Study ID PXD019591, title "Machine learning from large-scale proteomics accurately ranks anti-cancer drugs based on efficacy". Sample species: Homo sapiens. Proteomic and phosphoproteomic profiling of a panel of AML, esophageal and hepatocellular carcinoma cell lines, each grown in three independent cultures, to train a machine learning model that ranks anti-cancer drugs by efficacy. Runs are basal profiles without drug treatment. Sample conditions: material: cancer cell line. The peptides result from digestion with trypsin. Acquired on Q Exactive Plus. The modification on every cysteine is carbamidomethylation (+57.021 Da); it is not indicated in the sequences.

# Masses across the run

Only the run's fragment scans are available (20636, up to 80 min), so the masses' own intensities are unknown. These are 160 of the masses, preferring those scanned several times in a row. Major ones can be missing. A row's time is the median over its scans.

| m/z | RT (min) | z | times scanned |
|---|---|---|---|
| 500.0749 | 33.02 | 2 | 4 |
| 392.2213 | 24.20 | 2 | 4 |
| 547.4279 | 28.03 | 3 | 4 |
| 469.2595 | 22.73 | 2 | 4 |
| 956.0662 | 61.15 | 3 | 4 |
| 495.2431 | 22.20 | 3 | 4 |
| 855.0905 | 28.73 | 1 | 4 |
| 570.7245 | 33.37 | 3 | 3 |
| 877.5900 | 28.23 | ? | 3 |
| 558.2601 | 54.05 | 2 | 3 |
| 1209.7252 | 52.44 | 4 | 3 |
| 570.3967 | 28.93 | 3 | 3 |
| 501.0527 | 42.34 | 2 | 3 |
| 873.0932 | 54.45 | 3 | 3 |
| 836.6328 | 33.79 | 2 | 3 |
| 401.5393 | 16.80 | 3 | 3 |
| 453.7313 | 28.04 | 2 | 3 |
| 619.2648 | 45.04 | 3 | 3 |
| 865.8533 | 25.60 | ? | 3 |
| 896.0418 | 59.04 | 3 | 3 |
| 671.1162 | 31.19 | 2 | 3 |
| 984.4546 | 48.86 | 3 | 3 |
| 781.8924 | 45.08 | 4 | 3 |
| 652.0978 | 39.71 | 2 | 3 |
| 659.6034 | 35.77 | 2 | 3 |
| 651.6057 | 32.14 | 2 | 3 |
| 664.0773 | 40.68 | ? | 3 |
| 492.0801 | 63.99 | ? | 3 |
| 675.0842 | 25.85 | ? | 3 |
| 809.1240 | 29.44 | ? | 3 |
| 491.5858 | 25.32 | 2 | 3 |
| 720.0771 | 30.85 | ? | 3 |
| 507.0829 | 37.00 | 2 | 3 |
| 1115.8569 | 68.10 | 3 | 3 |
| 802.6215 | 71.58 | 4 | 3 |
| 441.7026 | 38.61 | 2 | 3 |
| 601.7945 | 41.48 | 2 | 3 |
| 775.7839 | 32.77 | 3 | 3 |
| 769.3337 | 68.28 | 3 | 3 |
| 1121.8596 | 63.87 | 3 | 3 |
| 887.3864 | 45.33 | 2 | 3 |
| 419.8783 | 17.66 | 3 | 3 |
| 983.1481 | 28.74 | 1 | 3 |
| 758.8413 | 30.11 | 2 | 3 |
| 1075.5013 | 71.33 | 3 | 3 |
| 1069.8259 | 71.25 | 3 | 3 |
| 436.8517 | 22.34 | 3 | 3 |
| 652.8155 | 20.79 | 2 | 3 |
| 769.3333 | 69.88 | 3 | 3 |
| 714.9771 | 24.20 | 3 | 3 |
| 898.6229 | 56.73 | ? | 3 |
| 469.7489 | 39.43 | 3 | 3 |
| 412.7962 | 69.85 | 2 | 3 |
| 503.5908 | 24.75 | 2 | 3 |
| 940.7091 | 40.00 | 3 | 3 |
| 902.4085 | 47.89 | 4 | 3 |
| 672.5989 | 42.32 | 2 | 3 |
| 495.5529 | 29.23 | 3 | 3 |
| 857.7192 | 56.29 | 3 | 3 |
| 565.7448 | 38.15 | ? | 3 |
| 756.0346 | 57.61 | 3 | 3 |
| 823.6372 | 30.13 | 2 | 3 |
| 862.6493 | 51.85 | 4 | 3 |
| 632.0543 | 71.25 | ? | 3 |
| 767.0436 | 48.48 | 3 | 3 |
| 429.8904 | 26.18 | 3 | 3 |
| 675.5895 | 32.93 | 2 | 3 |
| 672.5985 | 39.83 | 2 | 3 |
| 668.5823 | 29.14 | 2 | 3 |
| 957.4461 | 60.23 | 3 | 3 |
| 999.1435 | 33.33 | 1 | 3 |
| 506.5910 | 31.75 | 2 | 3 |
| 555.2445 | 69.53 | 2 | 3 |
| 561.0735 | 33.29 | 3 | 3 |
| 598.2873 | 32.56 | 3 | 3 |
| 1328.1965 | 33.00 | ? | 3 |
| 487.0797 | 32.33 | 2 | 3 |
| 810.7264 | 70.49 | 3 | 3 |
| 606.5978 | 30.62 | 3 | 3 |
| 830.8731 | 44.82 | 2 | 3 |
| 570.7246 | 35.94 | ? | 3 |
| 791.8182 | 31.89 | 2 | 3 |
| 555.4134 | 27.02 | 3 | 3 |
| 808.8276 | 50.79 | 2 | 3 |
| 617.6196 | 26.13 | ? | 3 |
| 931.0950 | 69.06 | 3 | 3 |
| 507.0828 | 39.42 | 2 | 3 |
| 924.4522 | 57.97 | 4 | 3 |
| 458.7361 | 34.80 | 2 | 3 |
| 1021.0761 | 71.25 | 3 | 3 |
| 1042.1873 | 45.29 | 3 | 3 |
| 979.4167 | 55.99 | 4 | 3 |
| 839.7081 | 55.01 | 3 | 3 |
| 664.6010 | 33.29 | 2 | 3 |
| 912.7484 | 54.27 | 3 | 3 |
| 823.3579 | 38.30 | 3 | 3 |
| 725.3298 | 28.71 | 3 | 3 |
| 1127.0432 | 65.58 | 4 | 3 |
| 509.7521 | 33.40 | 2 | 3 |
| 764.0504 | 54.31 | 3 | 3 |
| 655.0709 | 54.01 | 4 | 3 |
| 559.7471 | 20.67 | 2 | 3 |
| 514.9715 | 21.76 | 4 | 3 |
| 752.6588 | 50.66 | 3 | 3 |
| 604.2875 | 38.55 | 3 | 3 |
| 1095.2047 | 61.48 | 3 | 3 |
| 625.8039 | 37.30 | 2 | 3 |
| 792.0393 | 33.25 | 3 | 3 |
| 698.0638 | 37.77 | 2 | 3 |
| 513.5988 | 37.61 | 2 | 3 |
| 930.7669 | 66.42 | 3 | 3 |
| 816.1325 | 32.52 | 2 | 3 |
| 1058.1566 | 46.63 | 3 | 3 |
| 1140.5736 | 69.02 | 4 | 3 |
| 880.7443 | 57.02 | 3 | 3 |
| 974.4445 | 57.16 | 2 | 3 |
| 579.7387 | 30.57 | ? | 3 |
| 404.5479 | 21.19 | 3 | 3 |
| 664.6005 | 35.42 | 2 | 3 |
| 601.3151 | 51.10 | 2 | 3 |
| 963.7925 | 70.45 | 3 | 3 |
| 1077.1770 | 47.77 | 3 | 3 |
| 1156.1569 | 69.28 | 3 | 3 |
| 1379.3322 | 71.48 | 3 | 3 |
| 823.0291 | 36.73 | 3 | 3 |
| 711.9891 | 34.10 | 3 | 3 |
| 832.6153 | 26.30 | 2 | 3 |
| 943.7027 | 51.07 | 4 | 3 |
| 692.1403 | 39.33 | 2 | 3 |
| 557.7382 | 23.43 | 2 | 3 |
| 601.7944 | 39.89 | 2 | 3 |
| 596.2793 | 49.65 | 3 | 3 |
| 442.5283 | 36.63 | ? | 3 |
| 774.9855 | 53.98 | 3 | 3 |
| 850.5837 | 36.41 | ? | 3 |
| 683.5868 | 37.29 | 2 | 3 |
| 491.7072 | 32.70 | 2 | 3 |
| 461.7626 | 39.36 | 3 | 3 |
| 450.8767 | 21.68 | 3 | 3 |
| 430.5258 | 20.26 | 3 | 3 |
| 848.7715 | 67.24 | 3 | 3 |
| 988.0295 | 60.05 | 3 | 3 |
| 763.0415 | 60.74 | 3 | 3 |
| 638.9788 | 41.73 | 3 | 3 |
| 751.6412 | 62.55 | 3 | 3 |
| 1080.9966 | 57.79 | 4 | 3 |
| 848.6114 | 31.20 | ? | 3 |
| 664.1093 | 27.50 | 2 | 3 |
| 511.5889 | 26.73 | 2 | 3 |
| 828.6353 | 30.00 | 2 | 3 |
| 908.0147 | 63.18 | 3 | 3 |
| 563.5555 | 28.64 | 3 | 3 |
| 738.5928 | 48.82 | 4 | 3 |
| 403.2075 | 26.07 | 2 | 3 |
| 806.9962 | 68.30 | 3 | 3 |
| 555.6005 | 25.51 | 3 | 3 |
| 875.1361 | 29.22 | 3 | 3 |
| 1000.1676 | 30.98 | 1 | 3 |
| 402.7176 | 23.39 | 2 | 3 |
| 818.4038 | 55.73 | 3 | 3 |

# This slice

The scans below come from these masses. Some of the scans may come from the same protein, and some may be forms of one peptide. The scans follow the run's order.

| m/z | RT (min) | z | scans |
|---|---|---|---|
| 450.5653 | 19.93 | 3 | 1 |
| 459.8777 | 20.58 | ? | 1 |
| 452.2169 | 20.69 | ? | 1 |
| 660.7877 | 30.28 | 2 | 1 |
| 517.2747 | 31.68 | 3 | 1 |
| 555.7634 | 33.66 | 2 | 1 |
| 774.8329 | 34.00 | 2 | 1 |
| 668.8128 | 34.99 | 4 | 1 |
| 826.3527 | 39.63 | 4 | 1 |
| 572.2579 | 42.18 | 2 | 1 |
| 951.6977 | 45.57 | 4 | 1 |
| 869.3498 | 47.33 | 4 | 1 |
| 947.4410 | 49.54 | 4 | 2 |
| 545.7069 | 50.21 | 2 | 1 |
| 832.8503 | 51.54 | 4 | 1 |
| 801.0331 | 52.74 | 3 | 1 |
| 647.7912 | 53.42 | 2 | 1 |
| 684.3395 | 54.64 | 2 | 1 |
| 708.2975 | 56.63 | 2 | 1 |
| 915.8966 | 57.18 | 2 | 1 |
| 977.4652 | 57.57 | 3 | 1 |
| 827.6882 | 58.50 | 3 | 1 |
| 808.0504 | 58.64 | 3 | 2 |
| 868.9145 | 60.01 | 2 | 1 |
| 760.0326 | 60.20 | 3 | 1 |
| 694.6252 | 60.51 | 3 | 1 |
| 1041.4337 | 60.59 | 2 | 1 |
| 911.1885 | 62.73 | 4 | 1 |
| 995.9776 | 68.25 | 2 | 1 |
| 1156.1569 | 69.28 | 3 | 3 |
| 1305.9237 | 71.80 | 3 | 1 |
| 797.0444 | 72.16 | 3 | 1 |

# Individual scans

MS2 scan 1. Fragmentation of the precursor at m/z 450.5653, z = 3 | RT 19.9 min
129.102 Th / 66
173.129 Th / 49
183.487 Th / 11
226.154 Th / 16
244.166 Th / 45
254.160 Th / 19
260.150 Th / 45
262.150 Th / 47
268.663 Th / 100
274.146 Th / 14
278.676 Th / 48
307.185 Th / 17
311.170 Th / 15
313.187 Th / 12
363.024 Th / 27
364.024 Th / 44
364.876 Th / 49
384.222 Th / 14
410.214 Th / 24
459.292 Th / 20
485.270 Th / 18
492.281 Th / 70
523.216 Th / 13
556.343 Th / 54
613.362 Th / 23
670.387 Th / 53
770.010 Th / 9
Putative IDs:
1. KSLSS(+79.97)PGGPSKPK (low)
2. KSLS(+79.97)SPGGPSKPK (very low)
3. KS(+79.97)LSSPGGPSKPK (very low)
Explained peaks, taking the likeliest candidate: 129.102 (y1-H2O), 226.154 (y2-H2O), 244.166 (y2), 278.676 (y5^2), 307.185 (y6^2), 313.187 (int. PSK), 384.222 (y8^2), 459.292 (y4), 485.270 (b5-H3PO4), 556.343 (y5), 613.362 (y6), 670.387 (y7)

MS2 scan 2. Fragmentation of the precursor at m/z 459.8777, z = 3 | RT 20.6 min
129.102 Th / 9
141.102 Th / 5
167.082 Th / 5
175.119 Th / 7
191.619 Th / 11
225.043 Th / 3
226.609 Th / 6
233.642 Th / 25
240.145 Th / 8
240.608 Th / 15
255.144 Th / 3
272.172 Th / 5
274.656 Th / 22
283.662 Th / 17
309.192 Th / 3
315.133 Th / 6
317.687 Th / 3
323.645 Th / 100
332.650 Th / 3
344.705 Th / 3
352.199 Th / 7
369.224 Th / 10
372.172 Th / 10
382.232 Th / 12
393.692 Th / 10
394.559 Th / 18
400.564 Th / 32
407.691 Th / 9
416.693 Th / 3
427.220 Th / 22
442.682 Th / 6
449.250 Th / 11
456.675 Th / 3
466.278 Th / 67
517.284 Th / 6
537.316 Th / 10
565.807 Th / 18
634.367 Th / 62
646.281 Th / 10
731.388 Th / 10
Putative IDs:
1. RRS(+79.97)PS(+79.97)PAPPPR (high)
Explained peaks: 175.119 (y1), 191.619 (b3-H3PO4^2), 233.642 (y4^2), 240.145 (b4-H3PO4^2), 240.608 (b3^2), 255.144 (y2-NH3), 272.172 (y2), 317.687 (y6^2), 323.645 (b5-H3PO4^2), 352.199 (y3-NH3), 369.224 (y3), 372.172 (b6-H3PO4^2), 382.232 (b3-H3PO4), 407.691 (b7-H3PO4^2), 427.220 (precursor-H3PO4^3), 449.250 (y4-NH3), 456.675 (b7^2), 466.278 (y4), 537.316 (y5), 634.367 (y6), 646.281 (b5-H3PO4)

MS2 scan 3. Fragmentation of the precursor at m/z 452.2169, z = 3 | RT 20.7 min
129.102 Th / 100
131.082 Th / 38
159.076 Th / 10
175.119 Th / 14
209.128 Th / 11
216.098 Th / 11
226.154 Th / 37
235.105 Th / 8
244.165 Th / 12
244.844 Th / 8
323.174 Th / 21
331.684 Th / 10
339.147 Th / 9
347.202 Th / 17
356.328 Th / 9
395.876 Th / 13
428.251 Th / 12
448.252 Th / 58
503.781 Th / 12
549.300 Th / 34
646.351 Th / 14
Putative IDs:
1. TNKPST(+79.97)PTTATR (low)
2. TNKPS(+79.97)TPTTATR (very low)
Explained peaks, taking the likeliest candidate: 175.119 (y1), 216.098 (b2), 347.202 (y3), 448.252 (y4), 549.300 (y5), 646.351 (y6)

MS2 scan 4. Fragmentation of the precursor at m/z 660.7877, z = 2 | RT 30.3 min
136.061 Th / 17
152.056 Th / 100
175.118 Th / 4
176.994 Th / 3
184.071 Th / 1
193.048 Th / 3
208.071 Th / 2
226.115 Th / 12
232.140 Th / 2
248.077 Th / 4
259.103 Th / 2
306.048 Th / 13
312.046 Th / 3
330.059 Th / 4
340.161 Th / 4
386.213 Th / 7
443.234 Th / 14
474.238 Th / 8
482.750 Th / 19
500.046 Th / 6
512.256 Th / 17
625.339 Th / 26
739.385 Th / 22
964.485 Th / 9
Putative IDs:
1. GSGGPQNLS(+79.97)GPGGR (high)
Explained peaks: 175.118 (y1), 184.071 (b3-H2O), 232.140 (y2), 259.103 (b4), 340.161 (int. PQN), 386.213 (y4), 443.234 (y5), 482.750 (y10-H3PO4^2), 512.256 (y6-H3PO4), 625.339 (y7-H3PO4), 739.385 (y8-H3PO4), 964.485 (y10-H3PO4)

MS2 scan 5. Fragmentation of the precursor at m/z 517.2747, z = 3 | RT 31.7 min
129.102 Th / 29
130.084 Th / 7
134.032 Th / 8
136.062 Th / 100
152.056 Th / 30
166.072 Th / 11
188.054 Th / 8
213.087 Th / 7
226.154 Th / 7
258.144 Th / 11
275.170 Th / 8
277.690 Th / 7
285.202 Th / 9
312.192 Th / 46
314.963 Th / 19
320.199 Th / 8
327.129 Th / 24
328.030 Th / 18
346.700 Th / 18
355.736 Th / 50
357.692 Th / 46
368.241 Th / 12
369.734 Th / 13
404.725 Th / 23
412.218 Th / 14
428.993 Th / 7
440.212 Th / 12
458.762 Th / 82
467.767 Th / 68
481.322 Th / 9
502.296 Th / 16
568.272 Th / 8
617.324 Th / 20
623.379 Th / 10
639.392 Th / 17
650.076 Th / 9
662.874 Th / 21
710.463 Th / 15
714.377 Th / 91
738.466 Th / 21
Putative IDs:
1. RKT(+79.97)ITGVPDNIQK (medium)
2. RKTIT(+79.97)GVPDNIQK (very low)
Explained peaks, taking the likeliest candidate: 129.102 (y1-H2O), 130.084 (y1-NH3), 258.144 (y2-NH3), 275.170 (y2), 285.202 (b2), 320.199 (b6-H3PO4^2), 327.129 (int. PDN), 357.692 (y6^2), 368.241 (b3-H3PO4), 369.734 (b7-H3PO4^2), 440.212 (int. PDNI), 481.322 (b4-H3PO4), 502.296 (y4), 568.272 (int. PDNIQ), 617.324 (y5), 639.392 (b6-H3PO4), 714.377 (y6), 738.466 (b7-H3PO4)

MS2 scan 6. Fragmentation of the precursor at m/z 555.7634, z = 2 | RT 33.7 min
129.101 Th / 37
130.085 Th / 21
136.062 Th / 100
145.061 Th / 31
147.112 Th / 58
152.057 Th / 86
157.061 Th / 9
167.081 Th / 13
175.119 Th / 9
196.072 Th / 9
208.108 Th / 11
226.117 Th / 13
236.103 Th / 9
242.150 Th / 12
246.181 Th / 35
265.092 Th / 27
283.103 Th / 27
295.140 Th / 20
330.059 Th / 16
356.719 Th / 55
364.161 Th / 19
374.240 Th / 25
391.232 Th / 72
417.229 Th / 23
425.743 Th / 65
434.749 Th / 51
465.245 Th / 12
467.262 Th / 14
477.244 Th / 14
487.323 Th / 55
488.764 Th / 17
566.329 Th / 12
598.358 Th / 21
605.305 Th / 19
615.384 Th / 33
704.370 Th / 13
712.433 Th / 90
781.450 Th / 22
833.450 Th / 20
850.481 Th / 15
Putative IDs:
1. GSSS(+79.97)PQLQVK (high)
Explained peaks: 129.101 (y1-H2O), 130.085 (y1-NH3), 145.061 (b2), 147.112 (y1), 226.117 (int. PQ), 242.150 (int. QL), 246.181 (y2), 356.719 (y6^2), 374.240 (y3), 391.232 (y7-H3PO4^2), 434.749 (y8-H3PO4^2), 467.262 (int. PQLQ), 487.323 (y4), 566.329 (int. PQLQV), 598.358 (y5-NH3), 615.384 (y5), 712.433 (y6), 781.450 (y7-H3PO4)

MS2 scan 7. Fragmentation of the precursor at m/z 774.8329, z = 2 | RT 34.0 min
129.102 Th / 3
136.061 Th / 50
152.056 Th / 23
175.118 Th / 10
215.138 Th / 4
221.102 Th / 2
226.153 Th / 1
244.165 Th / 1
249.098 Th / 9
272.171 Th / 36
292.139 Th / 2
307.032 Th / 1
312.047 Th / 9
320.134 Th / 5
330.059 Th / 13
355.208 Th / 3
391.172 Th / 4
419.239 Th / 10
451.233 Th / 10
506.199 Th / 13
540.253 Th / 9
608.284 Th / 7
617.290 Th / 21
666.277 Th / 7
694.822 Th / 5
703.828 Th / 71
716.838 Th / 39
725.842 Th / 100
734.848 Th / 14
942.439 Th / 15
Putative IDs:
1. (-17.03)-QHAADT(+79.97)SEARPFR (low)
2. (-17.03)-QHAADTS(+79.97)EARPFR (low)
Explained peaks, taking the likeliest candidate: 175.118 (y1), 221.102 (a2), 249.098 (b2), 292.139 (a3), 320.134 (b3), 391.172 (b4), 419.239 (y3), 506.199 (b5), 725.842 (precursor-H3PO4^2)

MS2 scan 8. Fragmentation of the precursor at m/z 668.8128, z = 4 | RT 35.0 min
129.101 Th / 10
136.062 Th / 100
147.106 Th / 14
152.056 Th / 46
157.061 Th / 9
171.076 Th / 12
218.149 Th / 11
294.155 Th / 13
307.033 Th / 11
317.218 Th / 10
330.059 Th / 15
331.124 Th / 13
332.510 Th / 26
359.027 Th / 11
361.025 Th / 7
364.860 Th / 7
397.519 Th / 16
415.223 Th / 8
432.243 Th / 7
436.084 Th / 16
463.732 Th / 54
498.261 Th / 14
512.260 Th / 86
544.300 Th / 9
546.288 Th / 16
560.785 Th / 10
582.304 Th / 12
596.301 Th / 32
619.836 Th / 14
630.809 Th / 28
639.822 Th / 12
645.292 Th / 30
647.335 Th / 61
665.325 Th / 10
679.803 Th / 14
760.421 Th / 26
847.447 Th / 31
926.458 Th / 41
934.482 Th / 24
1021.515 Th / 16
Putative IDs:
1. GVHIHQAGGS(+79.97)PPASSTSSSSLTNDVAK (high)
Explained peaks: 129.101 (a2), 218.149 (y2), 294.155 (b3), 317.218 (y3), 331.124 (int. TND), 415.223 (y4-NH3), 432.243 (y4), 463.732 (b10-H3PO4^2), 512.260 (b11-H3PO4^2), 544.300 (b5), 546.288 (y5), 560.785 (b12-H3PO4^2), 596.301 (b13-H3PO4^2), 639.822 (b14-H3PO4^2), 645.292 (b13^2), 647.335 (y6), 679.803 (b14-H2O^2), 760.421 (y7), 847.447 (y8), 926.458 (b10-H3PO4), 934.482 (y9), 1021.515 (y10)

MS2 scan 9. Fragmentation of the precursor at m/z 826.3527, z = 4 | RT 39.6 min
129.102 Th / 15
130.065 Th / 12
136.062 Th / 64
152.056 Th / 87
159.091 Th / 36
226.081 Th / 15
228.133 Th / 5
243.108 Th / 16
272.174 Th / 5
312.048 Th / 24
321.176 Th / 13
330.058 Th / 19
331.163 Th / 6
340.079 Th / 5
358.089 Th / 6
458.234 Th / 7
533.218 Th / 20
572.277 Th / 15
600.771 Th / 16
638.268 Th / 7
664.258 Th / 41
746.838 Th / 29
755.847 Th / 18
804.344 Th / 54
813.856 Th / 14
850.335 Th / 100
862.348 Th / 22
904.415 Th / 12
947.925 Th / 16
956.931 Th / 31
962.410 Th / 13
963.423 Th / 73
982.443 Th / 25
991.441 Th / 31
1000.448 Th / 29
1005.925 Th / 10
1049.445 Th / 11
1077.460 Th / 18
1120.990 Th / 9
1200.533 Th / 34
Putative IDs:
1. KSDSDMWINQSSSLDSS(+79.97)TSSQEHLNHSSK (very low)
2. KSDSDMWINQSSSLDSSTSS(+79.97)QEHLNHSSK (very low)
3. KSDSDMWINQSSSLDSSTS(+79.97)SQEHLNHSSK (very low)
4. KSDSDMWINQSSSLDS(+79.97)STSSQEHLNHSSK (very low)
Explained peaks, taking the likeliest candidate: 129.102 (y1-H2O), 159.091 (immonium W), 228.133 (int. IN), 243.108 (int. NQ), 321.176 (y3), 331.163 (b3), 458.234 (y4), 533.218 (b5), 572.277 (y5), 638.268 (b11-NH3^2), 664.258 (b6), 755.847 (y14-H3PO4^2), 850.335 (b7), 862.348 (y15^2), 956.931 (y18-H3PO4^2), 962.410 (y17^2), 963.423 (b8), 1000.448 (y19-H3PO4^2), 1005.925 (y18^2), 1049.445 (y19^2), 1077.460 (b9)

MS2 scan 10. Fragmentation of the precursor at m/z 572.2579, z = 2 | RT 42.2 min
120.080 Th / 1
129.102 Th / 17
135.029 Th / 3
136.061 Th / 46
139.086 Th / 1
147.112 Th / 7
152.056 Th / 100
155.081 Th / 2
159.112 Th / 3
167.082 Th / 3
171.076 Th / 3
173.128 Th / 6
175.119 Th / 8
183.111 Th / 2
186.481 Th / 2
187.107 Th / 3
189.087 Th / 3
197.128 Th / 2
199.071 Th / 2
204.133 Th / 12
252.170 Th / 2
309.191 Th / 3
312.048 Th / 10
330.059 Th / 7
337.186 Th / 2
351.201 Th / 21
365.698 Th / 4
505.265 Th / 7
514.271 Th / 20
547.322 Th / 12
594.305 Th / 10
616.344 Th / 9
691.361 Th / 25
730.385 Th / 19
Putative IDs:
1. ESVNS(+79.97)PVFGK (high)
Explained peaks: 120.080 (immonium F), 129.102 (y1-H2O), 147.112 (y1), 187.107 (y2-NH3), 189.087 (a2), 199.071 (b2-H2O), 204.133 (y2), 351.201 (y3), 365.698 (y7-H3PO4^2), 547.322 (y5), 616.344 (y6-H3PO4), 730.385 (y7-H3PO4)

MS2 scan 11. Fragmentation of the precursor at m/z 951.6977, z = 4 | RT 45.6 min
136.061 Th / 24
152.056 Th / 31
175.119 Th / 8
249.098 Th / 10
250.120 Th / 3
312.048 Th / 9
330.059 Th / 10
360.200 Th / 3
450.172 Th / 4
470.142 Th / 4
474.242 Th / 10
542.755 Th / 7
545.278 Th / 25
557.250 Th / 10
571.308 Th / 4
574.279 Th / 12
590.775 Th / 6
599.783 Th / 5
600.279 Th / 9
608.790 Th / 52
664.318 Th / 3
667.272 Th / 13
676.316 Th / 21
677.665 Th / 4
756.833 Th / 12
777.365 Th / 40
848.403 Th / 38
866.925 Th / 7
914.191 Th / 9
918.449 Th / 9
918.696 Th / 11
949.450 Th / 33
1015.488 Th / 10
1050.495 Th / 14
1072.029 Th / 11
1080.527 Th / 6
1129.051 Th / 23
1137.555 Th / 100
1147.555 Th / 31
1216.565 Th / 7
Putative IDs:
1. QHSNPGHAGPFPVVSVHNTTINPTS(+79.97)PTTATMANANR (medium)
2. QHSNPGHAGPFPVVS(+79.97)VHNTTINPTSPTTATMANANR (very low)
Explained peaks, taking the likeliest candidate: 175.119 (y1), 249.098 (b2-NH3), 360.200 (y3), 450.172 (b4-NH3), 474.242 (y4), 545.278 (y5), 557.250 (b11-NH3^2), 574.279 (y11^2), 608.790 (y12-H3PO4^2), 676.316 (y6), 756.833 (y14^2), 777.365 (y7), 848.403 (y8), 949.450 (y9), 1050.495 (y10), 1080.527 (b21-H2O^2), 1137.555 (b22-H2O^2), 1147.555 (y11), 1216.565 (y12-H3PO4)

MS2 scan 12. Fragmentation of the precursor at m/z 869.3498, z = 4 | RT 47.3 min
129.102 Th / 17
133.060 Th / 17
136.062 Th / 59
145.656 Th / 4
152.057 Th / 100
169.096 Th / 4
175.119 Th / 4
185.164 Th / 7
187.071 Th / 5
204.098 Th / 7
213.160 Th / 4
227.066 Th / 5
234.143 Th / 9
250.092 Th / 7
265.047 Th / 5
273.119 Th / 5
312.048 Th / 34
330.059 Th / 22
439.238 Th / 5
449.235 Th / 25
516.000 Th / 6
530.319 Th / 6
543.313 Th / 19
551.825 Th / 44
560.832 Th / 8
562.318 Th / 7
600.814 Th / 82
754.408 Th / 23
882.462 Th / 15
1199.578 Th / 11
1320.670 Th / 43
Putative IDs: no reliable match

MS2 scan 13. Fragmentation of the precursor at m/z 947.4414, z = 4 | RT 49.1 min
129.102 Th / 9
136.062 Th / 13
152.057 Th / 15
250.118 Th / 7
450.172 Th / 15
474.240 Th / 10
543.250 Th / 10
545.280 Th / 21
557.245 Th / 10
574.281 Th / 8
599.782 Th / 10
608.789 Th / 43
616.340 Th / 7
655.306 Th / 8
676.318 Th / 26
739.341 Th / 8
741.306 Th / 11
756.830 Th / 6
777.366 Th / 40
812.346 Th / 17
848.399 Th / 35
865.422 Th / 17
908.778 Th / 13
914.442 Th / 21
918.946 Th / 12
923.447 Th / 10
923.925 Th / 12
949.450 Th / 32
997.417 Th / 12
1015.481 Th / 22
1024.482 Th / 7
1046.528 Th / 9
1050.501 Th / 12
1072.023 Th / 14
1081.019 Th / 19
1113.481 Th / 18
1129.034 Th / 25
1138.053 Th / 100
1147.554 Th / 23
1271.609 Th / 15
Putative IDs:
1. (-17.03)-QHSNPGHAGPFPVVSVHNTTINPTS(+79.97)PTTATMANANR (fairly high)
Explained peaks: 450.172 (b4), 474.240 (y4), 545.280 (y5), 557.245 (b11^2), 574.281 (y11^2), 608.789 (y12-H3PO4^2), 655.306 (b13^2), 676.318 (y6), 739.341 (b15-H2O^2), 741.306 (b7), 756.830 (y14^2), 777.366 (y7), 812.346 (b8), 848.399 (y8), 914.442 (b18-H2O^2), 923.447 (b18^2), 949.450 (y9), 1015.481 (b20-H2O^2), 1024.482 (b20^2), 1050.501 (y10), 1072.023 (b21-H2O^2), 1081.019 (b21^2), 1113.481 (b11), 1129.034 (b22-H2O^2), 1138.053 (b22^2), 1147.554 (y11), 1271.609 (b25-H3PO4^2)

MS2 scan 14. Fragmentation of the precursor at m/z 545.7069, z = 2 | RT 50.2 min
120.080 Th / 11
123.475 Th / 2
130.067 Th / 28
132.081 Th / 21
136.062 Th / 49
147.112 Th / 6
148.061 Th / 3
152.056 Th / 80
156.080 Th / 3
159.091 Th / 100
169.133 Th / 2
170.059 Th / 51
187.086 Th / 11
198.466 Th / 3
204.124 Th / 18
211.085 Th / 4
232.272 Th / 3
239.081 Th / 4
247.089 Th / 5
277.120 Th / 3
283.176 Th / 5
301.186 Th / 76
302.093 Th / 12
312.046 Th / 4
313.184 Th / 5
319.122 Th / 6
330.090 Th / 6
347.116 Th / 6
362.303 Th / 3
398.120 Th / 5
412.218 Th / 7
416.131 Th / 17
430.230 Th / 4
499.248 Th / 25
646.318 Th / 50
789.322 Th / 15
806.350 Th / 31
Putative IDs:
1. WCFS(+79.97)EPGK (high)
Explained peaks: 120.080 (immonium F), 147.112 (y1), 159.091 (immonium W), 283.176 (y3-H2O), 301.186 (y3), 319.122 (a2), 347.116 (b2), 412.218 (y4-H2O), 430.230 (y4), 499.248 (y5-H3PO4), 646.318 (y6-H3PO4), 806.350 (y7-H3PO4)

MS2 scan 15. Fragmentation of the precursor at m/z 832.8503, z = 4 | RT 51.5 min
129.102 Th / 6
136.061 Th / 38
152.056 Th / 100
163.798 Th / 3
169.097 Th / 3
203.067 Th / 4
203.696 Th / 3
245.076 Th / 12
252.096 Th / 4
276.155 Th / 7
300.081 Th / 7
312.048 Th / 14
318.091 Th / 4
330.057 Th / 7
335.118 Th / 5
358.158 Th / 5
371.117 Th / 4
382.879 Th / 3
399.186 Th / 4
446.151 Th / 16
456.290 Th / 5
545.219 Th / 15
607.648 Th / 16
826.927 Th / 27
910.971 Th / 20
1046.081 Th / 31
Putative IDs:
1. DSDQVAQS(+79.97)DGEES(+79.97)PAAEEQLLGEHIKEEK (fairly high)
Explained peaks: 129.102 (y1-H2O), 203.067 (b2), 276.155 (y2), 300.081 (b3-H2O), 318.091 (b3), 446.151 (b4), 545.219 (b5), 607.648 (y16^3), 826.927 (y14^2), 910.971 (y16^2)

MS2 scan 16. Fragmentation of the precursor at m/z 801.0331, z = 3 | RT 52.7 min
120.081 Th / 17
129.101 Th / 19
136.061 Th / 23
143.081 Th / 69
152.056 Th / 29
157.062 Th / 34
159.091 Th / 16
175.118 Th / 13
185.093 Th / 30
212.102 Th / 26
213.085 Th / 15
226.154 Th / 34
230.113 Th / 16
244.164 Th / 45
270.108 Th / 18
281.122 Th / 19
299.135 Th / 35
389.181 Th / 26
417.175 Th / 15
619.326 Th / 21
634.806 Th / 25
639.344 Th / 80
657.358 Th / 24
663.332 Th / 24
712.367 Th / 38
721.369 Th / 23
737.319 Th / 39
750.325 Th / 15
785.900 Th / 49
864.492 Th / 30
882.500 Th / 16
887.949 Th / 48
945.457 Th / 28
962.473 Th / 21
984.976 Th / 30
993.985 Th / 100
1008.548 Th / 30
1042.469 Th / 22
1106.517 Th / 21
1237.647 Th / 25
Putative IDs:
1. AASSPDGFFWTQGSPKPGTAS(+79.97)PK (fairly high)
2. AASSPDGFFWTQGSPKPGT(+79.97)ASPK (very low)
Explained peaks, taking the likeliest candidate: 120.081 (immonium F), 129.101 (y1-H2O), 143.081 (b2), 159.091 (immonium W), 185.093 (int. SP), 212.102 (b3-H2O), 213.085 (int. PD), 226.154 (y2-H2O), 230.113 (b3), 244.164 (y2), 270.108 (int. PDG), 299.135 (b4-H2O), 417.175 (int. PDGF), 619.326 (y13-H3PO4^2), 639.344 (y7-H3PO4), 712.367 (y14-H3PO4^2), 737.319 (y7), 750.325 (int. PDGFFW), 785.900 (y15-H3PO4^2), 864.492 (y9-H3PO4), 887.949 (y17-H3PO4^2), 962.473 (y9), 993.985 (y19-H3PO4^2), 1008.548 (y11-H3PO4), 1106.517 (y11), 1237.647 (y13-H3PO4)

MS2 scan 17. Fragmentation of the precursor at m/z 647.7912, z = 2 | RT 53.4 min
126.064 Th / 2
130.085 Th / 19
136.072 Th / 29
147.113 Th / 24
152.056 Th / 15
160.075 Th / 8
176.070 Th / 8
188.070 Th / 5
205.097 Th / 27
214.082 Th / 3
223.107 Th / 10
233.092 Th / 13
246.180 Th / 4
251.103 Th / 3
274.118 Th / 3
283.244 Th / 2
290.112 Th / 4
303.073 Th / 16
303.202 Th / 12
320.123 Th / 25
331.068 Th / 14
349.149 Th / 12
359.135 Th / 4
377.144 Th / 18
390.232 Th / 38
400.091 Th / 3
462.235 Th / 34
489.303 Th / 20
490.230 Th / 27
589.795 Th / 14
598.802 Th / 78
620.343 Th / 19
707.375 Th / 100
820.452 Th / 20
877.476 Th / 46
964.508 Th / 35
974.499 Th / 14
Putative IDs:
1. S(+79.97)YSGLSMVSGVK (high)
Explained peaks: 130.085 (y1-NH3), 147.113 (y1), 223.107 (int. YS-CO), 233.092 (b2-H3PO4), 246.180 (y2), 251.103 (int. YS), 303.073 (a2), 303.202 (y3), 320.123 (b3-H3PO4), 331.068 (b2), 377.144 (b4-H3PO4), 390.232 (y4), 400.091 (b3-H2O), 489.303 (y5), 490.230 (b5-H3PO4), 598.802 (precursor-H3PO4^2), 620.343 (y6), 707.375 (y7), 820.452 (y8), 877.476 (y9), 964.508 (y10)

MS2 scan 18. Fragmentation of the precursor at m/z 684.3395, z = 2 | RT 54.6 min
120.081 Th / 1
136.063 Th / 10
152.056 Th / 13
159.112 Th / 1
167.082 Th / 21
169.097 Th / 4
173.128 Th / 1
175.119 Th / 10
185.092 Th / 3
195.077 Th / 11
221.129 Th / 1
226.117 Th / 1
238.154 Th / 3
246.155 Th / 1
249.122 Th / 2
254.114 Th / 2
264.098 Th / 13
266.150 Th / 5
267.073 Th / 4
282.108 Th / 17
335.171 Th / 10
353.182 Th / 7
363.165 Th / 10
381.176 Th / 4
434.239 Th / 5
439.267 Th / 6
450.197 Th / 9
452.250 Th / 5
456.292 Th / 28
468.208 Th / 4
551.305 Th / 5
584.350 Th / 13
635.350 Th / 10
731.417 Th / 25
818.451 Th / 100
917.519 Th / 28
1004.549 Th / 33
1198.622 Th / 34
Putative IDs:
1. VS(+79.97)PSVSFQPLAR (high)
Explained peaks: 120.081 (immonium F), 167.082 (int. PS-H2O), 169.097 (b2-H3PO4), 175.119 (y1), 185.092 (int. PS), 226.117 (int. QP), 246.155 (y2), 266.150 (b3-H3PO4), 267.073 (b2), 353.182 (b4-H3PO4), 363.165 (int. SFQ), 439.267 (y4-NH3), 452.250 (b5-H3PO4), 456.292 (y4), 551.305 (y10^2), 584.350 (y5), 635.350 (precursor-H3PO4^2), 731.417 (y6), 818.451 (y7), 917.519 (y8), 1004.549 (y9)

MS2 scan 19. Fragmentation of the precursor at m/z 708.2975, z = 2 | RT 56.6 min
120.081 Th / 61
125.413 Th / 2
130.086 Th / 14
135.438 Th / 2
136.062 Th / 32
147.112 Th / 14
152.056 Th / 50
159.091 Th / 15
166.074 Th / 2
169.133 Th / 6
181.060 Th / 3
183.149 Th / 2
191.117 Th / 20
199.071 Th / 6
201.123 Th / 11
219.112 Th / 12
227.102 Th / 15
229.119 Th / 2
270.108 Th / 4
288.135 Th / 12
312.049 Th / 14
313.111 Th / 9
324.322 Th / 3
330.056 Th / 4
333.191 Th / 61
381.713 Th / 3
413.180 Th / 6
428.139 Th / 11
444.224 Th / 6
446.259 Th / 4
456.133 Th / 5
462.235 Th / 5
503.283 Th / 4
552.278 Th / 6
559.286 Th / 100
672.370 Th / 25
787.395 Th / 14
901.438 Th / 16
Putative IDs:
1. FAS(+79.97)ENDLPEWK (high)
Explained peaks: 120.081 (immonium F), 130.086 (y1-NH3), 147.112 (y1), 159.091 (immonium W), 191.117 (a2), 201.123 (int. DL-CO), 219.112 (b2), 227.102 (int. PE), 229.119 (int. DL), 288.135 (b3-H3PO4), 333.191 (y2), 413.180 (int. PEW), 444.224 (y3-H2O), 462.235 (y3), 559.286 (y4), 672.370 (y5), 787.395 (y6), 901.438 (y7)

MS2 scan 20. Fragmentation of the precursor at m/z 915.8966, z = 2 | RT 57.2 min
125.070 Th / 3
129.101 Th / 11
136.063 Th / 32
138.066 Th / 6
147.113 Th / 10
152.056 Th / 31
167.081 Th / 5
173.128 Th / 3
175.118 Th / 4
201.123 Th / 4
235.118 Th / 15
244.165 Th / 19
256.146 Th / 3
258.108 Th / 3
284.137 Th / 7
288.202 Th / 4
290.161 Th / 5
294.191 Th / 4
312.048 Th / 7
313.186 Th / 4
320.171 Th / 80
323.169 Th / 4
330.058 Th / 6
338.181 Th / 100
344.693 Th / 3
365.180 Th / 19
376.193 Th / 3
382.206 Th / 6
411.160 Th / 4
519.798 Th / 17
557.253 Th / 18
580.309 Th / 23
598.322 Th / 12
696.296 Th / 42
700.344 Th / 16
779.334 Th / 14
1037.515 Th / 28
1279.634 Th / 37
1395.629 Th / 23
Putative IDs:
1. SLHPWYGIT(+79.97)PTSS(+79.97)PK (fairly high)
Explained peaks: 129.101 (y1-H2O), 147.113 (y1), 173.128 (a2), 201.123 (b2), 235.118 (int. HP), 244.165 (y2), 256.146 (int. PW-CO), 284.137 (int. PW), 313.186 (y3-H3PO4), 320.171 (b3-H2O), 338.181 (b3), 411.160 (y3), 598.322 (y6-H3PO4), 696.296 (y6), 779.334 (y7-H3PO4), 1037.515 (b9-H3PO4), 1395.629 (y12-H3PO4)

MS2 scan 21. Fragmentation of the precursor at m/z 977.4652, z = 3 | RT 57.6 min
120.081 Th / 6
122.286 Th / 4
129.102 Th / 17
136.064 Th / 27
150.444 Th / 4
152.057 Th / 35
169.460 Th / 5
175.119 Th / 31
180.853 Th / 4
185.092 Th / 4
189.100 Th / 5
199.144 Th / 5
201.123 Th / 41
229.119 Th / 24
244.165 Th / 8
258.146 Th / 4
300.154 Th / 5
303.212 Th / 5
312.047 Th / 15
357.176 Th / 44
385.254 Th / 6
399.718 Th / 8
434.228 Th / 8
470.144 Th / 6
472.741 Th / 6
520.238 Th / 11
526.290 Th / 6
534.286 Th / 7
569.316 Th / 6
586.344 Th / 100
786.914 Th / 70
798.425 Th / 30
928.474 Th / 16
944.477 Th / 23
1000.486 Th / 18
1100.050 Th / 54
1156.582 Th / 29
Putative IDs:
1. DLQYITVSKEELSSGDSLS(+79.97)PDPWKR (medium)
2. DLQYITVSKEELSSGDS(+79.97)LSPDPWKR (very low)
Explained peaks, taking the likeliest candidate: 175.119 (y1), 201.123 (a2), 229.119 (b2), 258.146 (int. KE), 303.212 (y2), 357.176 (b3), 399.718 (y6^2), 434.228 (y7-H3PO4^2), 520.238 (b4), 534.286 (y9-H3PO4^2), 569.316 (y4-NH3), 586.344 (y4), 798.425 (y6), 1000.486 (y18-H3PO4^2)

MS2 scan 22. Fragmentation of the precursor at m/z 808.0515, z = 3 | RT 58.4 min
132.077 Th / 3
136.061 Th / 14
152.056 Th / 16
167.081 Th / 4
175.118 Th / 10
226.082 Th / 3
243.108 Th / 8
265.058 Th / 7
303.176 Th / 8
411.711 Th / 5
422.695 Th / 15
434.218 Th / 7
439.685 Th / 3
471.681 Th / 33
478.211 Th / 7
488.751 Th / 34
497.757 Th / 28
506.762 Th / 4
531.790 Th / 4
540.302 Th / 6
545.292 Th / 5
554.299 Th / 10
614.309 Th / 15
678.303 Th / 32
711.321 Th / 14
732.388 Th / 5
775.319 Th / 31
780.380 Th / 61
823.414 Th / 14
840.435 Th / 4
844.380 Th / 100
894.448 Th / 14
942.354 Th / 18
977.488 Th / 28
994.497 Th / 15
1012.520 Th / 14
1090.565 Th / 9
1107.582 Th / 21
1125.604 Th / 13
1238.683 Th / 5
Putative IDs:
1. QGAIYHGLATLLNQPS(+79.97)PM(+15.99)MQR (fairly high)
2. QGAIYHGLATLLNQPS(+79.97)PMM(+15.99)QR (very low)
Explained peaks, taking the likeliest candidate: 175.118 (y1), 243.108 (int. NQ), 265.058 (int. PS(+79.97)), 303.176 (y2), 411.711 (b8-H2O^2), 422.695 (y7-H3PO4^2), 434.218 (y3), 439.685 (y7-CH4SO^2), 471.681 (y7^2), 497.757 (b10-H2O^2), 506.762 (b10^2), 554.299 (b11-H2O^2), 614.309 (y5-CH4SO), 678.303 (y5), 732.388 (b14-NH3^2), 823.414 (b8-NH3), 840.435 (b8), 844.380 (y7-H3PO4), 894.448 (b9-NH3), 942.354 (y7), 994.497 (b10-H2O), 1012.520 (b10), 1107.582 (b11-H2O), 1125.604 (b11), 1238.683 (b12)

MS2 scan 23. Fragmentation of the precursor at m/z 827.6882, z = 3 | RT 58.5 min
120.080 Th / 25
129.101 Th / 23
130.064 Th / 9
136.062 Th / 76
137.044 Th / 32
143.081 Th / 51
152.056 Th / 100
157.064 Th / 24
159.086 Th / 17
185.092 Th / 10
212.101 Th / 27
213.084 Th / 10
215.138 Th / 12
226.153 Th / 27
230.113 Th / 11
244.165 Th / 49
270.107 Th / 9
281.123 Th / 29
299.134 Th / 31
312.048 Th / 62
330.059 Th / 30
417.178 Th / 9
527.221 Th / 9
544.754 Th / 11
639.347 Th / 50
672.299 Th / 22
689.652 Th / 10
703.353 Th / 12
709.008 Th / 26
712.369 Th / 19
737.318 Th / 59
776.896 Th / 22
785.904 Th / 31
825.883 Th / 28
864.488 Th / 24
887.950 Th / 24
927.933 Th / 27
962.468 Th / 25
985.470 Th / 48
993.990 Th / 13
Against scan 16, this peptide measures about 79.97 Da heavier. Shared peaks include scan 16's b2, b3, y2, y7 and y9.
Putative IDs:
1. AASS(+79.97)PDGFFWTQGSPKPGTAS(+79.97)PK (medium)
2. AASSPDGFFWTQGS(+79.97)PKPGTAS(+79.97)PK (very low)
3. AASS(+79.97)PDGFFWTQGSPKPGT(+79.97)ASPK (very low)
4. AAS(+79.97)SPDGFFWTQGSPKPGTAS(+79.97)PK (very low)
Explained peaks, taking the likeliest candidate: 120.080 (immonium F), 129.101 (y1-H2O), 143.081 (b2), 185.092 (int. SP), 212.101 (b3-H2O), 226.153 (y2-H2O), 230.113 (b3), 244.165 (y2), 270.107 (int. PDG), 299.134 (b4-H3PO4), 417.178 (int. PDGF), 544.754 (y11-H2O^2), 639.347 (y7-H3PO4), 712.369 (y14-H3PO4^2), 737.318 (y7), 785.904 (y15-H3PO4^2), 825.883 (y15-H2O^2), 864.488 (y9-H3PO4), 887.950 (y17-H3PO4^2), 927.933 (y17-H2O^2), 962.468 (y9), 993.990 (y19-H3PO4^2)

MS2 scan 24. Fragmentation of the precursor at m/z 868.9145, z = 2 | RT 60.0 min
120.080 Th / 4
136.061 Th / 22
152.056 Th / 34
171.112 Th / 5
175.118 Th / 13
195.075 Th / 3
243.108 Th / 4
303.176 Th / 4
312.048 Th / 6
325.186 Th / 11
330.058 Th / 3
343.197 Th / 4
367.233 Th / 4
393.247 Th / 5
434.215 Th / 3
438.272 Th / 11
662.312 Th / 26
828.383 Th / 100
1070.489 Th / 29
Against scan 22, this peptide measures about 685.32 Da lighter. Recurring here: that scan's y1, y2 and y3.
Putative IDs:
1. GLATLLNQPS(+79.97)PMMQR (high)
Explained peaks: 171.112 (b2), 175.118 (y1), 243.108 (int. NQ), 303.176 (y2), 325.186 (b4-H2O), 343.197 (b4), 434.215 (y3), 438.272 (b5-H2O), 662.312 (y5), 828.383 (y7-H3PO4), 1070.489 (y9-H3PO4)

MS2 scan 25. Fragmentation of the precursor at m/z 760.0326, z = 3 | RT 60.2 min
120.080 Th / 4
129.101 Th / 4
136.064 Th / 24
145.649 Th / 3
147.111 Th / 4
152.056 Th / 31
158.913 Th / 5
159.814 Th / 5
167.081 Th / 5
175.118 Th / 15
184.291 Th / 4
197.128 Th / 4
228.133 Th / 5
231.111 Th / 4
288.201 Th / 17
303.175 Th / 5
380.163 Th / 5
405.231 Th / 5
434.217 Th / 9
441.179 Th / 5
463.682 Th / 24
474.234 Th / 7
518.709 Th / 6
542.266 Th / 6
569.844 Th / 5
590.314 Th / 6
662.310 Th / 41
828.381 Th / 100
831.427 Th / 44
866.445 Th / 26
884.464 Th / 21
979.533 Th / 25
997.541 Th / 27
Against scan 24, the neutral mass is about 541.26 Da heavier. The peaks in common include scan 24's y1, y2, y3 and y5. Shifted by that mass: that scan's b4 to 884.464 (b9 here).
Putative IDs:
1. GAIYHGLATLLNQPS(+79.97)PMMQR (fairly high)
Explained peaks: 175.118 (y1), 228.133 (int. LN), 303.175 (y2), 434.217 (y3), 463.682 (y7^2), 518.709 (y8-H2O^2), 542.266 (b5), 662.310 (y5), 828.381 (y7-H3PO4), 866.445 (b9-H2O), 884.464 (b9), 979.533 (b10-H2O), 997.541 (b10)

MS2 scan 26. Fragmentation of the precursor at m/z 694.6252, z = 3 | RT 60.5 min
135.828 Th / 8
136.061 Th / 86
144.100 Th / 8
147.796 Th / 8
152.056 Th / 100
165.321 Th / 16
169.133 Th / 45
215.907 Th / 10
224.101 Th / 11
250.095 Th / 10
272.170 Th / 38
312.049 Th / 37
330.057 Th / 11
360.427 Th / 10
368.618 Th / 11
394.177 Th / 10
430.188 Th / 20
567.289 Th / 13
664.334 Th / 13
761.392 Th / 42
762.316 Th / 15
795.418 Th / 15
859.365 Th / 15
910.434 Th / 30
Putative IDs:
1. GSPVSEIGWET(+79.97)PPPES(+79.97)PR (very low)
2. GS(+79.97)PVSEIGWETPPPES(+79.97)PR (very low)
3. GSPVS(+79.97)EIGWETPPPES(+79.97)PR (very low)
Explained peaks, taking the likeliest candidate: 224.101 (b3-H2O), 272.170 (y2), 430.188 (y7^2), 567.289 (y5-H3PO4), 664.334 (y6-H3PO4), 761.392 (y7-H3PO4), 762.316 (y6), 859.365 (y7)

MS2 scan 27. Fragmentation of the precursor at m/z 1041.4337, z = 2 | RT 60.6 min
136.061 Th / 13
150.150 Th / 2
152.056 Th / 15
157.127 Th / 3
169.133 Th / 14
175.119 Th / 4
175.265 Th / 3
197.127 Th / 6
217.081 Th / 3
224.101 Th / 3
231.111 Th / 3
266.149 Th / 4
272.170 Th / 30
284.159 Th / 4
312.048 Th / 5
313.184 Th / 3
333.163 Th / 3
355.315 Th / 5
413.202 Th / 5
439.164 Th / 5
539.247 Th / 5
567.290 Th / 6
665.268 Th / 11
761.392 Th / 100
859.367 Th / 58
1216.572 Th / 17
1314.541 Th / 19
Putative IDs:
1. GSPVSEIGWET(+79.97)PPPES(+79.97)PR (low)
2. GS(+79.97)PVSEIGWETPPPES(+79.97)PR (very low)
3. GSPVS(+79.97)EIGWETPPPES(+79.97)PR (very low)
Explained peaks, taking the likeliest candidate: 169.133 (int. PV-CO), 175.119 (y1), 197.127 (int. PV), 217.081 (int. SE), 224.101 (b3-H2O), 266.149 (int. SPV-H2O), 272.170 (y2), 284.159 (int. SPV), 413.202 (int. PVSE), 439.164 (y3), 539.247 (b6-H2O), 567.290 (y5-H3PO4), 665.268 (y5), 761.392 (y7-H3PO4), 859.367 (y7), 1314.541 (y11-H3PO4)

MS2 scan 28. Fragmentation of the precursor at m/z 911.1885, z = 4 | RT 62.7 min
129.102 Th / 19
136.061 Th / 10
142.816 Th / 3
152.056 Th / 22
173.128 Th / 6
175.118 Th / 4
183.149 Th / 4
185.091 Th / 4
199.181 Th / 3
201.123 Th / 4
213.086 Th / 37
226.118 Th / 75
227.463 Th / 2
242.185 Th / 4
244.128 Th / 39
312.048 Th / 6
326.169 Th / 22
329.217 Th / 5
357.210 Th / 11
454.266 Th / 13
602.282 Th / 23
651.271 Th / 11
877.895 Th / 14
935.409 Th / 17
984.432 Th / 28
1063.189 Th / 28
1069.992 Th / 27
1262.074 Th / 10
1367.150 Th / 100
Putative IDs: unidentified

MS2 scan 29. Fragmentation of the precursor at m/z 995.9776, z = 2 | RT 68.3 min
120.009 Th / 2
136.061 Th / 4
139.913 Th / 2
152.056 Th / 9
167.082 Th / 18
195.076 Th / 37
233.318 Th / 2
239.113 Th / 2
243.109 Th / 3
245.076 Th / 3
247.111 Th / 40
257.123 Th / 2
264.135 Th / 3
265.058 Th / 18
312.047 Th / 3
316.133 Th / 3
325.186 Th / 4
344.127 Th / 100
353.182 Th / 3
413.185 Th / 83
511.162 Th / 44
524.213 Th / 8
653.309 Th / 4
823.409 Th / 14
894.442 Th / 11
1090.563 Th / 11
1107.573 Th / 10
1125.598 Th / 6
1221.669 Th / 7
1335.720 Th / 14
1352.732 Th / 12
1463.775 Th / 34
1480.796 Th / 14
Against scan 22, this peptide measures about 431.19 Da lighter. Recurring here: scan 22's b11. Moved by the same mass: scan 22's y5 to 247.111 (y2 here), y7 to 511.162 (y4 here).
Putative IDs:
1. QGAIYHGLATLLNQPS(+79.97)PM (fairly high)
Explained peaks: 239.113 (b3-H2O), 243.109 (int. NQ), 247.111 (y2), 257.123 (b3), 265.058 (int. PS(+79.97)), 316.133 (y3-H3PO4), 353.182 (b4-NH3), 413.185 (y4-H3PO4), 511.162 (y4), 653.309 (b6-NH3), 823.409 (b8-NH3), 894.442 (b9-NH3), 1125.598 (b11), 1221.669 (b12-NH3), 1335.720 (b13-NH3), 1352.732 (b13), 1463.775 (b14-NH3), 1480.796 (b14)

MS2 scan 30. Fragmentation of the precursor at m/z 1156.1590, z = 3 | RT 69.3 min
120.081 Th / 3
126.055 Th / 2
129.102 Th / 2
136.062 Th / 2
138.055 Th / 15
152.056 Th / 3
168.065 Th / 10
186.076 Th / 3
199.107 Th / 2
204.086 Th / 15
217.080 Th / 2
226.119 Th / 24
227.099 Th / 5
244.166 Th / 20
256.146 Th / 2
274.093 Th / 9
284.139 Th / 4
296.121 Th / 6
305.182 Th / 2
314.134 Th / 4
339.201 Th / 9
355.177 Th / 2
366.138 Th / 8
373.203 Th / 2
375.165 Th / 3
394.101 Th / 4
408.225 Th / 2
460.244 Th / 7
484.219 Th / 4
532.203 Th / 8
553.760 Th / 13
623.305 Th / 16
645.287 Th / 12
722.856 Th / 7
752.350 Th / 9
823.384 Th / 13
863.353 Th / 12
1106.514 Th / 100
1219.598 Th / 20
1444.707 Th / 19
Putative IDs:
1. SEGFELY(+79.97)NNSTQN(+0.98)GSPESPQLPWAEYSEPK (low)
2. SEGFELYNNSTQNGS(+79.97)PESPQLPWAEYSEPK selected as M+1 (very low)
3. SEGFELY(+79.97)N(+0.98)NSTQNGSPESPQLPWAEYSEPK (very low)
4. SEGFELY(+79.97)NN(+0.98)STQNGSPESPQLPWAEYSEPK (very low)
Explained peaks, taking the likeliest candidate: 120.081 (immonium F), 129.102 (y1-H2O), 217.080 (b2), 226.119 (int. PQ), 244.166 (y2), 256.146 (int. PW-CO), 284.139 (int. PW), 296.121 (int. SPE-H2O), 314.134 (int. SPE), 339.201 (int. PQL), 355.177 (int. PWA), 373.203 (y3), 460.244 (y4), 484.219 (int. PWAE), 532.203 (b5-H2O), 553.760 (y9^2), 623.305 (y5), 645.287 (b6-H2O), 722.856 (y12^2), 752.350 (y6), 823.384 (y7), 1106.514 (y9), 1219.598 (y10), 1444.707 (y12)

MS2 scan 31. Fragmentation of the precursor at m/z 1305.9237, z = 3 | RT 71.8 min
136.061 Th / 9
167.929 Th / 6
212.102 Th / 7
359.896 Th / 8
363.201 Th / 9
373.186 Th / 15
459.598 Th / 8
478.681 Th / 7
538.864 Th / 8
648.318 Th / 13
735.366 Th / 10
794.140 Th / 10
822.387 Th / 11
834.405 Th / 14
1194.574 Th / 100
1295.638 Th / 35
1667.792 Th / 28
Putative IDs:
1. GQYYGGS(+79.97)LPNVNQIGSGTM(+15.99)DLPFQTPFQSSGLDTSR (very low)
2. GQYYGGSLPNVNQIGS(+79.97)GTM(+15.99)DLPFQTPFQSSGLDTSR (very low)
3. GQYY(+79.97)GGSLPNVNQIGSGTM(+15.99)DLPFQTPFQSSGLDTSR (very low)
4. GQY(+79.97)YGGSLPNVNQIGSGTM(+15.99)DLPFQTPFQSSGLDTSR (very low)
Explained peaks, taking the likeliest candidate: 212.102 (int. PN), 363.201 (y3), 373.186 (int. PFQ), 648.318 (y6), 735.366 (y7), 822.387 (y8), 834.405 (y15^2), 1194.574 (y11), 1295.638 (y12), 1667.792 (y15)

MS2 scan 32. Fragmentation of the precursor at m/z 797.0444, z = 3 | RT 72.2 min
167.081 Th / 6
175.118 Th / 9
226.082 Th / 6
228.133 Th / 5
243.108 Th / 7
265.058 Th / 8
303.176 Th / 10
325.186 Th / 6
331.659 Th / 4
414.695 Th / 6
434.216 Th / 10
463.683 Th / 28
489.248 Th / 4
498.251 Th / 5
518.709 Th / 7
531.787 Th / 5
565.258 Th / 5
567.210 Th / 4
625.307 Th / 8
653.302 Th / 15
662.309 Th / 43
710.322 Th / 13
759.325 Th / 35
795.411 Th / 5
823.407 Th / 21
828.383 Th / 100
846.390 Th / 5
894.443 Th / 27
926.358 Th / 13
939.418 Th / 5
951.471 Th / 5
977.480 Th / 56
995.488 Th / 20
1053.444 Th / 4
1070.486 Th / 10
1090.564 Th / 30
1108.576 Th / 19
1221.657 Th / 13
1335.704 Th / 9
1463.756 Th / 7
Relative to scan 22, the neutral mass is about 33.02 Da lighter. Shared peaks include that scan's y1, y2 and y3.
Putative IDs:
1. (-17.03)-QGAIYHGLATLLNQPS(+79.97)PMMQR (high)
Explained peaks: 175.118 (y1), 228.133 (int. LN), 243.108 (int. NQ), 265.058 (int. PS(+79.97)), 303.176 (y2), 331.659 (y5^2), 414.695 (y7-H3PO4^2), 434.216 (y3), 463.683 (y7^2), 489.248 (b10-H2O^2), 498.251 (b10^2), 518.709 (y8-H2O^2), 565.258 (y4), 625.307 (a6), 653.302 (b6), 662.309 (y5), 710.322 (b7), 795.411 (a8), 823.407 (b8), 828.383 (y7-H3PO4), 894.443 (b9), 926.358 (y7), 977.480 (b10-H2O), 995.488 (b10), 1070.486 (y9-H3PO4), 1090.564 (b11-H2O), 1108.576 (b11), 1221.657 (b12), 1335.704 (b13), 1463.756 (b14)

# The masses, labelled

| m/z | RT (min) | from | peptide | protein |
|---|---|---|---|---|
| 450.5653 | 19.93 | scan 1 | KSLSS(+79.97)PGGPSKPK (site uncertain) | ASPSCR1 |
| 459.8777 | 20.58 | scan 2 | RRS(+79.97)PS(+79.97)PAPPPR | SRRM1 |
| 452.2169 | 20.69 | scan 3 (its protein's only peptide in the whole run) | TNKPST(+79.97)PTTATR (site uncertain) | SPAST (rests on one peptide) |
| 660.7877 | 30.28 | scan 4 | GSGGPQNLS(+79.97)GPGGR | SMG9 |
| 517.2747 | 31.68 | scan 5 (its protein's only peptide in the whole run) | RKT(+79.97)ITGVPDNIQK (site uncertain) | NHSL1 (rests on one peptide) |
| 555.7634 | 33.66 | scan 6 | GSSS(+79.97)PQLQVK | MICALL1 |
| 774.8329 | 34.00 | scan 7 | (-17.03)-QHAADT(+79.97)SEARPFR (site uncertain) | SPATS2L |
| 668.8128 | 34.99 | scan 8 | GVHIHQAGGS(+79.97)PPASSTSSSSLTNDVAK | RPTOR |
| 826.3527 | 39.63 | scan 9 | KSDSDMWINQSSSLDSS(+79.97)TSSQEHLNHSSK (site uncertain) | AFDN |
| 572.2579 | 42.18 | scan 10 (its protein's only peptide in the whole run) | ESVNS(+79.97)PVFGK | ANKRD26 (rests on one peptide) |
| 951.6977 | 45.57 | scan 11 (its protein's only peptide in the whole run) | QHSNPGHAGPFPVVSVHNTTINPTS(+79.97)PTTATMANANR (uncertain) | TRIM33, if the peptide is right (rests on one peptide) |
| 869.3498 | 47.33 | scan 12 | unassigned | - |
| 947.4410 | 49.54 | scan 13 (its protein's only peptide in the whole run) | (-17.03)-QHSNPGHAGPFPVVSVHNTTINPTS(+79.97)PTTATMANANR | TRIM33 (rests on one peptide) |
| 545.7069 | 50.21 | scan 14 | WCFS(+79.97)EPGK | SHROOM1 |
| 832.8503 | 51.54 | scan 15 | DSDQVAQS(+79.97)DGEES(+79.97)PAAEEQLLGEHIKEEK | SEC31A |
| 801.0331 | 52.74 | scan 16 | AASSPDGFFWTQGSPKPGTAS(+79.97)PK (site uncertain) | PRAG1 |
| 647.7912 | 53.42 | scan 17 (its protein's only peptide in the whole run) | S(+79.97)YSGLSMVSGVK | SPAST (rests on one peptide) |
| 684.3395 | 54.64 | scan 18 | VS(+79.97)PSVSFQPLAR | MAVS |
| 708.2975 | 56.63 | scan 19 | FAS(+79.97)ENDLPEWK | RANBP1 |
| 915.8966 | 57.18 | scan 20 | SLHPWYGIT(+79.97)PTSS(+79.97)PK | MICALL1 |
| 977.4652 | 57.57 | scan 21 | DLQYITVSKEELSSGDSLS(+79.97)PDPWKR (site uncertain) | AFDN |
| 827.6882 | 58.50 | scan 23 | AASS(+79.97)PDGFFWTQGSPKPGTAS(+79.97)PK (site uncertain) | PRAG1 |
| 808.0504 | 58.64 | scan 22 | QGAIYHGLATLLNQPS(+79.97)PM(+15.99)MQR (site uncertain) | AFDN |
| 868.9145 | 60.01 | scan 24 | GLATLLNQPS(+79.97)PMMQR | AFDN |
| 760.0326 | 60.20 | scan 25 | GAIYHGLATLLNQPS(+79.97)PMMQR | AFDN |
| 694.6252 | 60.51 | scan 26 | GSPVSEIGWET(+79.97)PPPES(+79.97)PR (only a guess) | SNTB1, if the peptide is right |
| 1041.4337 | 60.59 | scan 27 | GSPVSEIGWET(+79.97)PPPES(+79.97)PR (site uncertain) | SNTB1 |
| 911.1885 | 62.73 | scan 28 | unassigned | - |
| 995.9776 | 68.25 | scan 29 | QGAIYHGLATLLNQPS(+79.97)PM | AFDN |
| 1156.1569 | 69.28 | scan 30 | SEGFELY(+79.97)NNSTQN(+0.98)GSPESPQLPWAEYSEPK (only a guess) | AFDN, if the peptide is right |
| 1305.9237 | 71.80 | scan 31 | GQYYGGS(+79.97)LPNVNQIGSGTM(+15.99)DLPFQTPFQSSGLDTSR (only a guess) | CRTC1, if the peptide is right |
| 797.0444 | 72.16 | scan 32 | (-17.03)-QGAIYHGLATLLNQPS(+79.97)PMMQR | AFDN |

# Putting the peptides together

- Scans 3 and 17: 2 peptides of Spastin (SPAST, Q9UBP0). These scans cover residues 268-279 and 298-309 of its 616 residues.
- Scans 6 and 20: 2 peptides of MICAL-like protein 1 (MICALL1, Q8N3F8). These scans cover residues 459-473 and 618-627 of its 863 residues.
- Scans 9, 21, 22, 24, 25, 29 and 32: 6 peptides of Afadin (AFDN, P55196). These scans cover residues 1092-1112, 1299-1327 and 1494-1518 of its 1824 residues. Scan 30 may belong here too.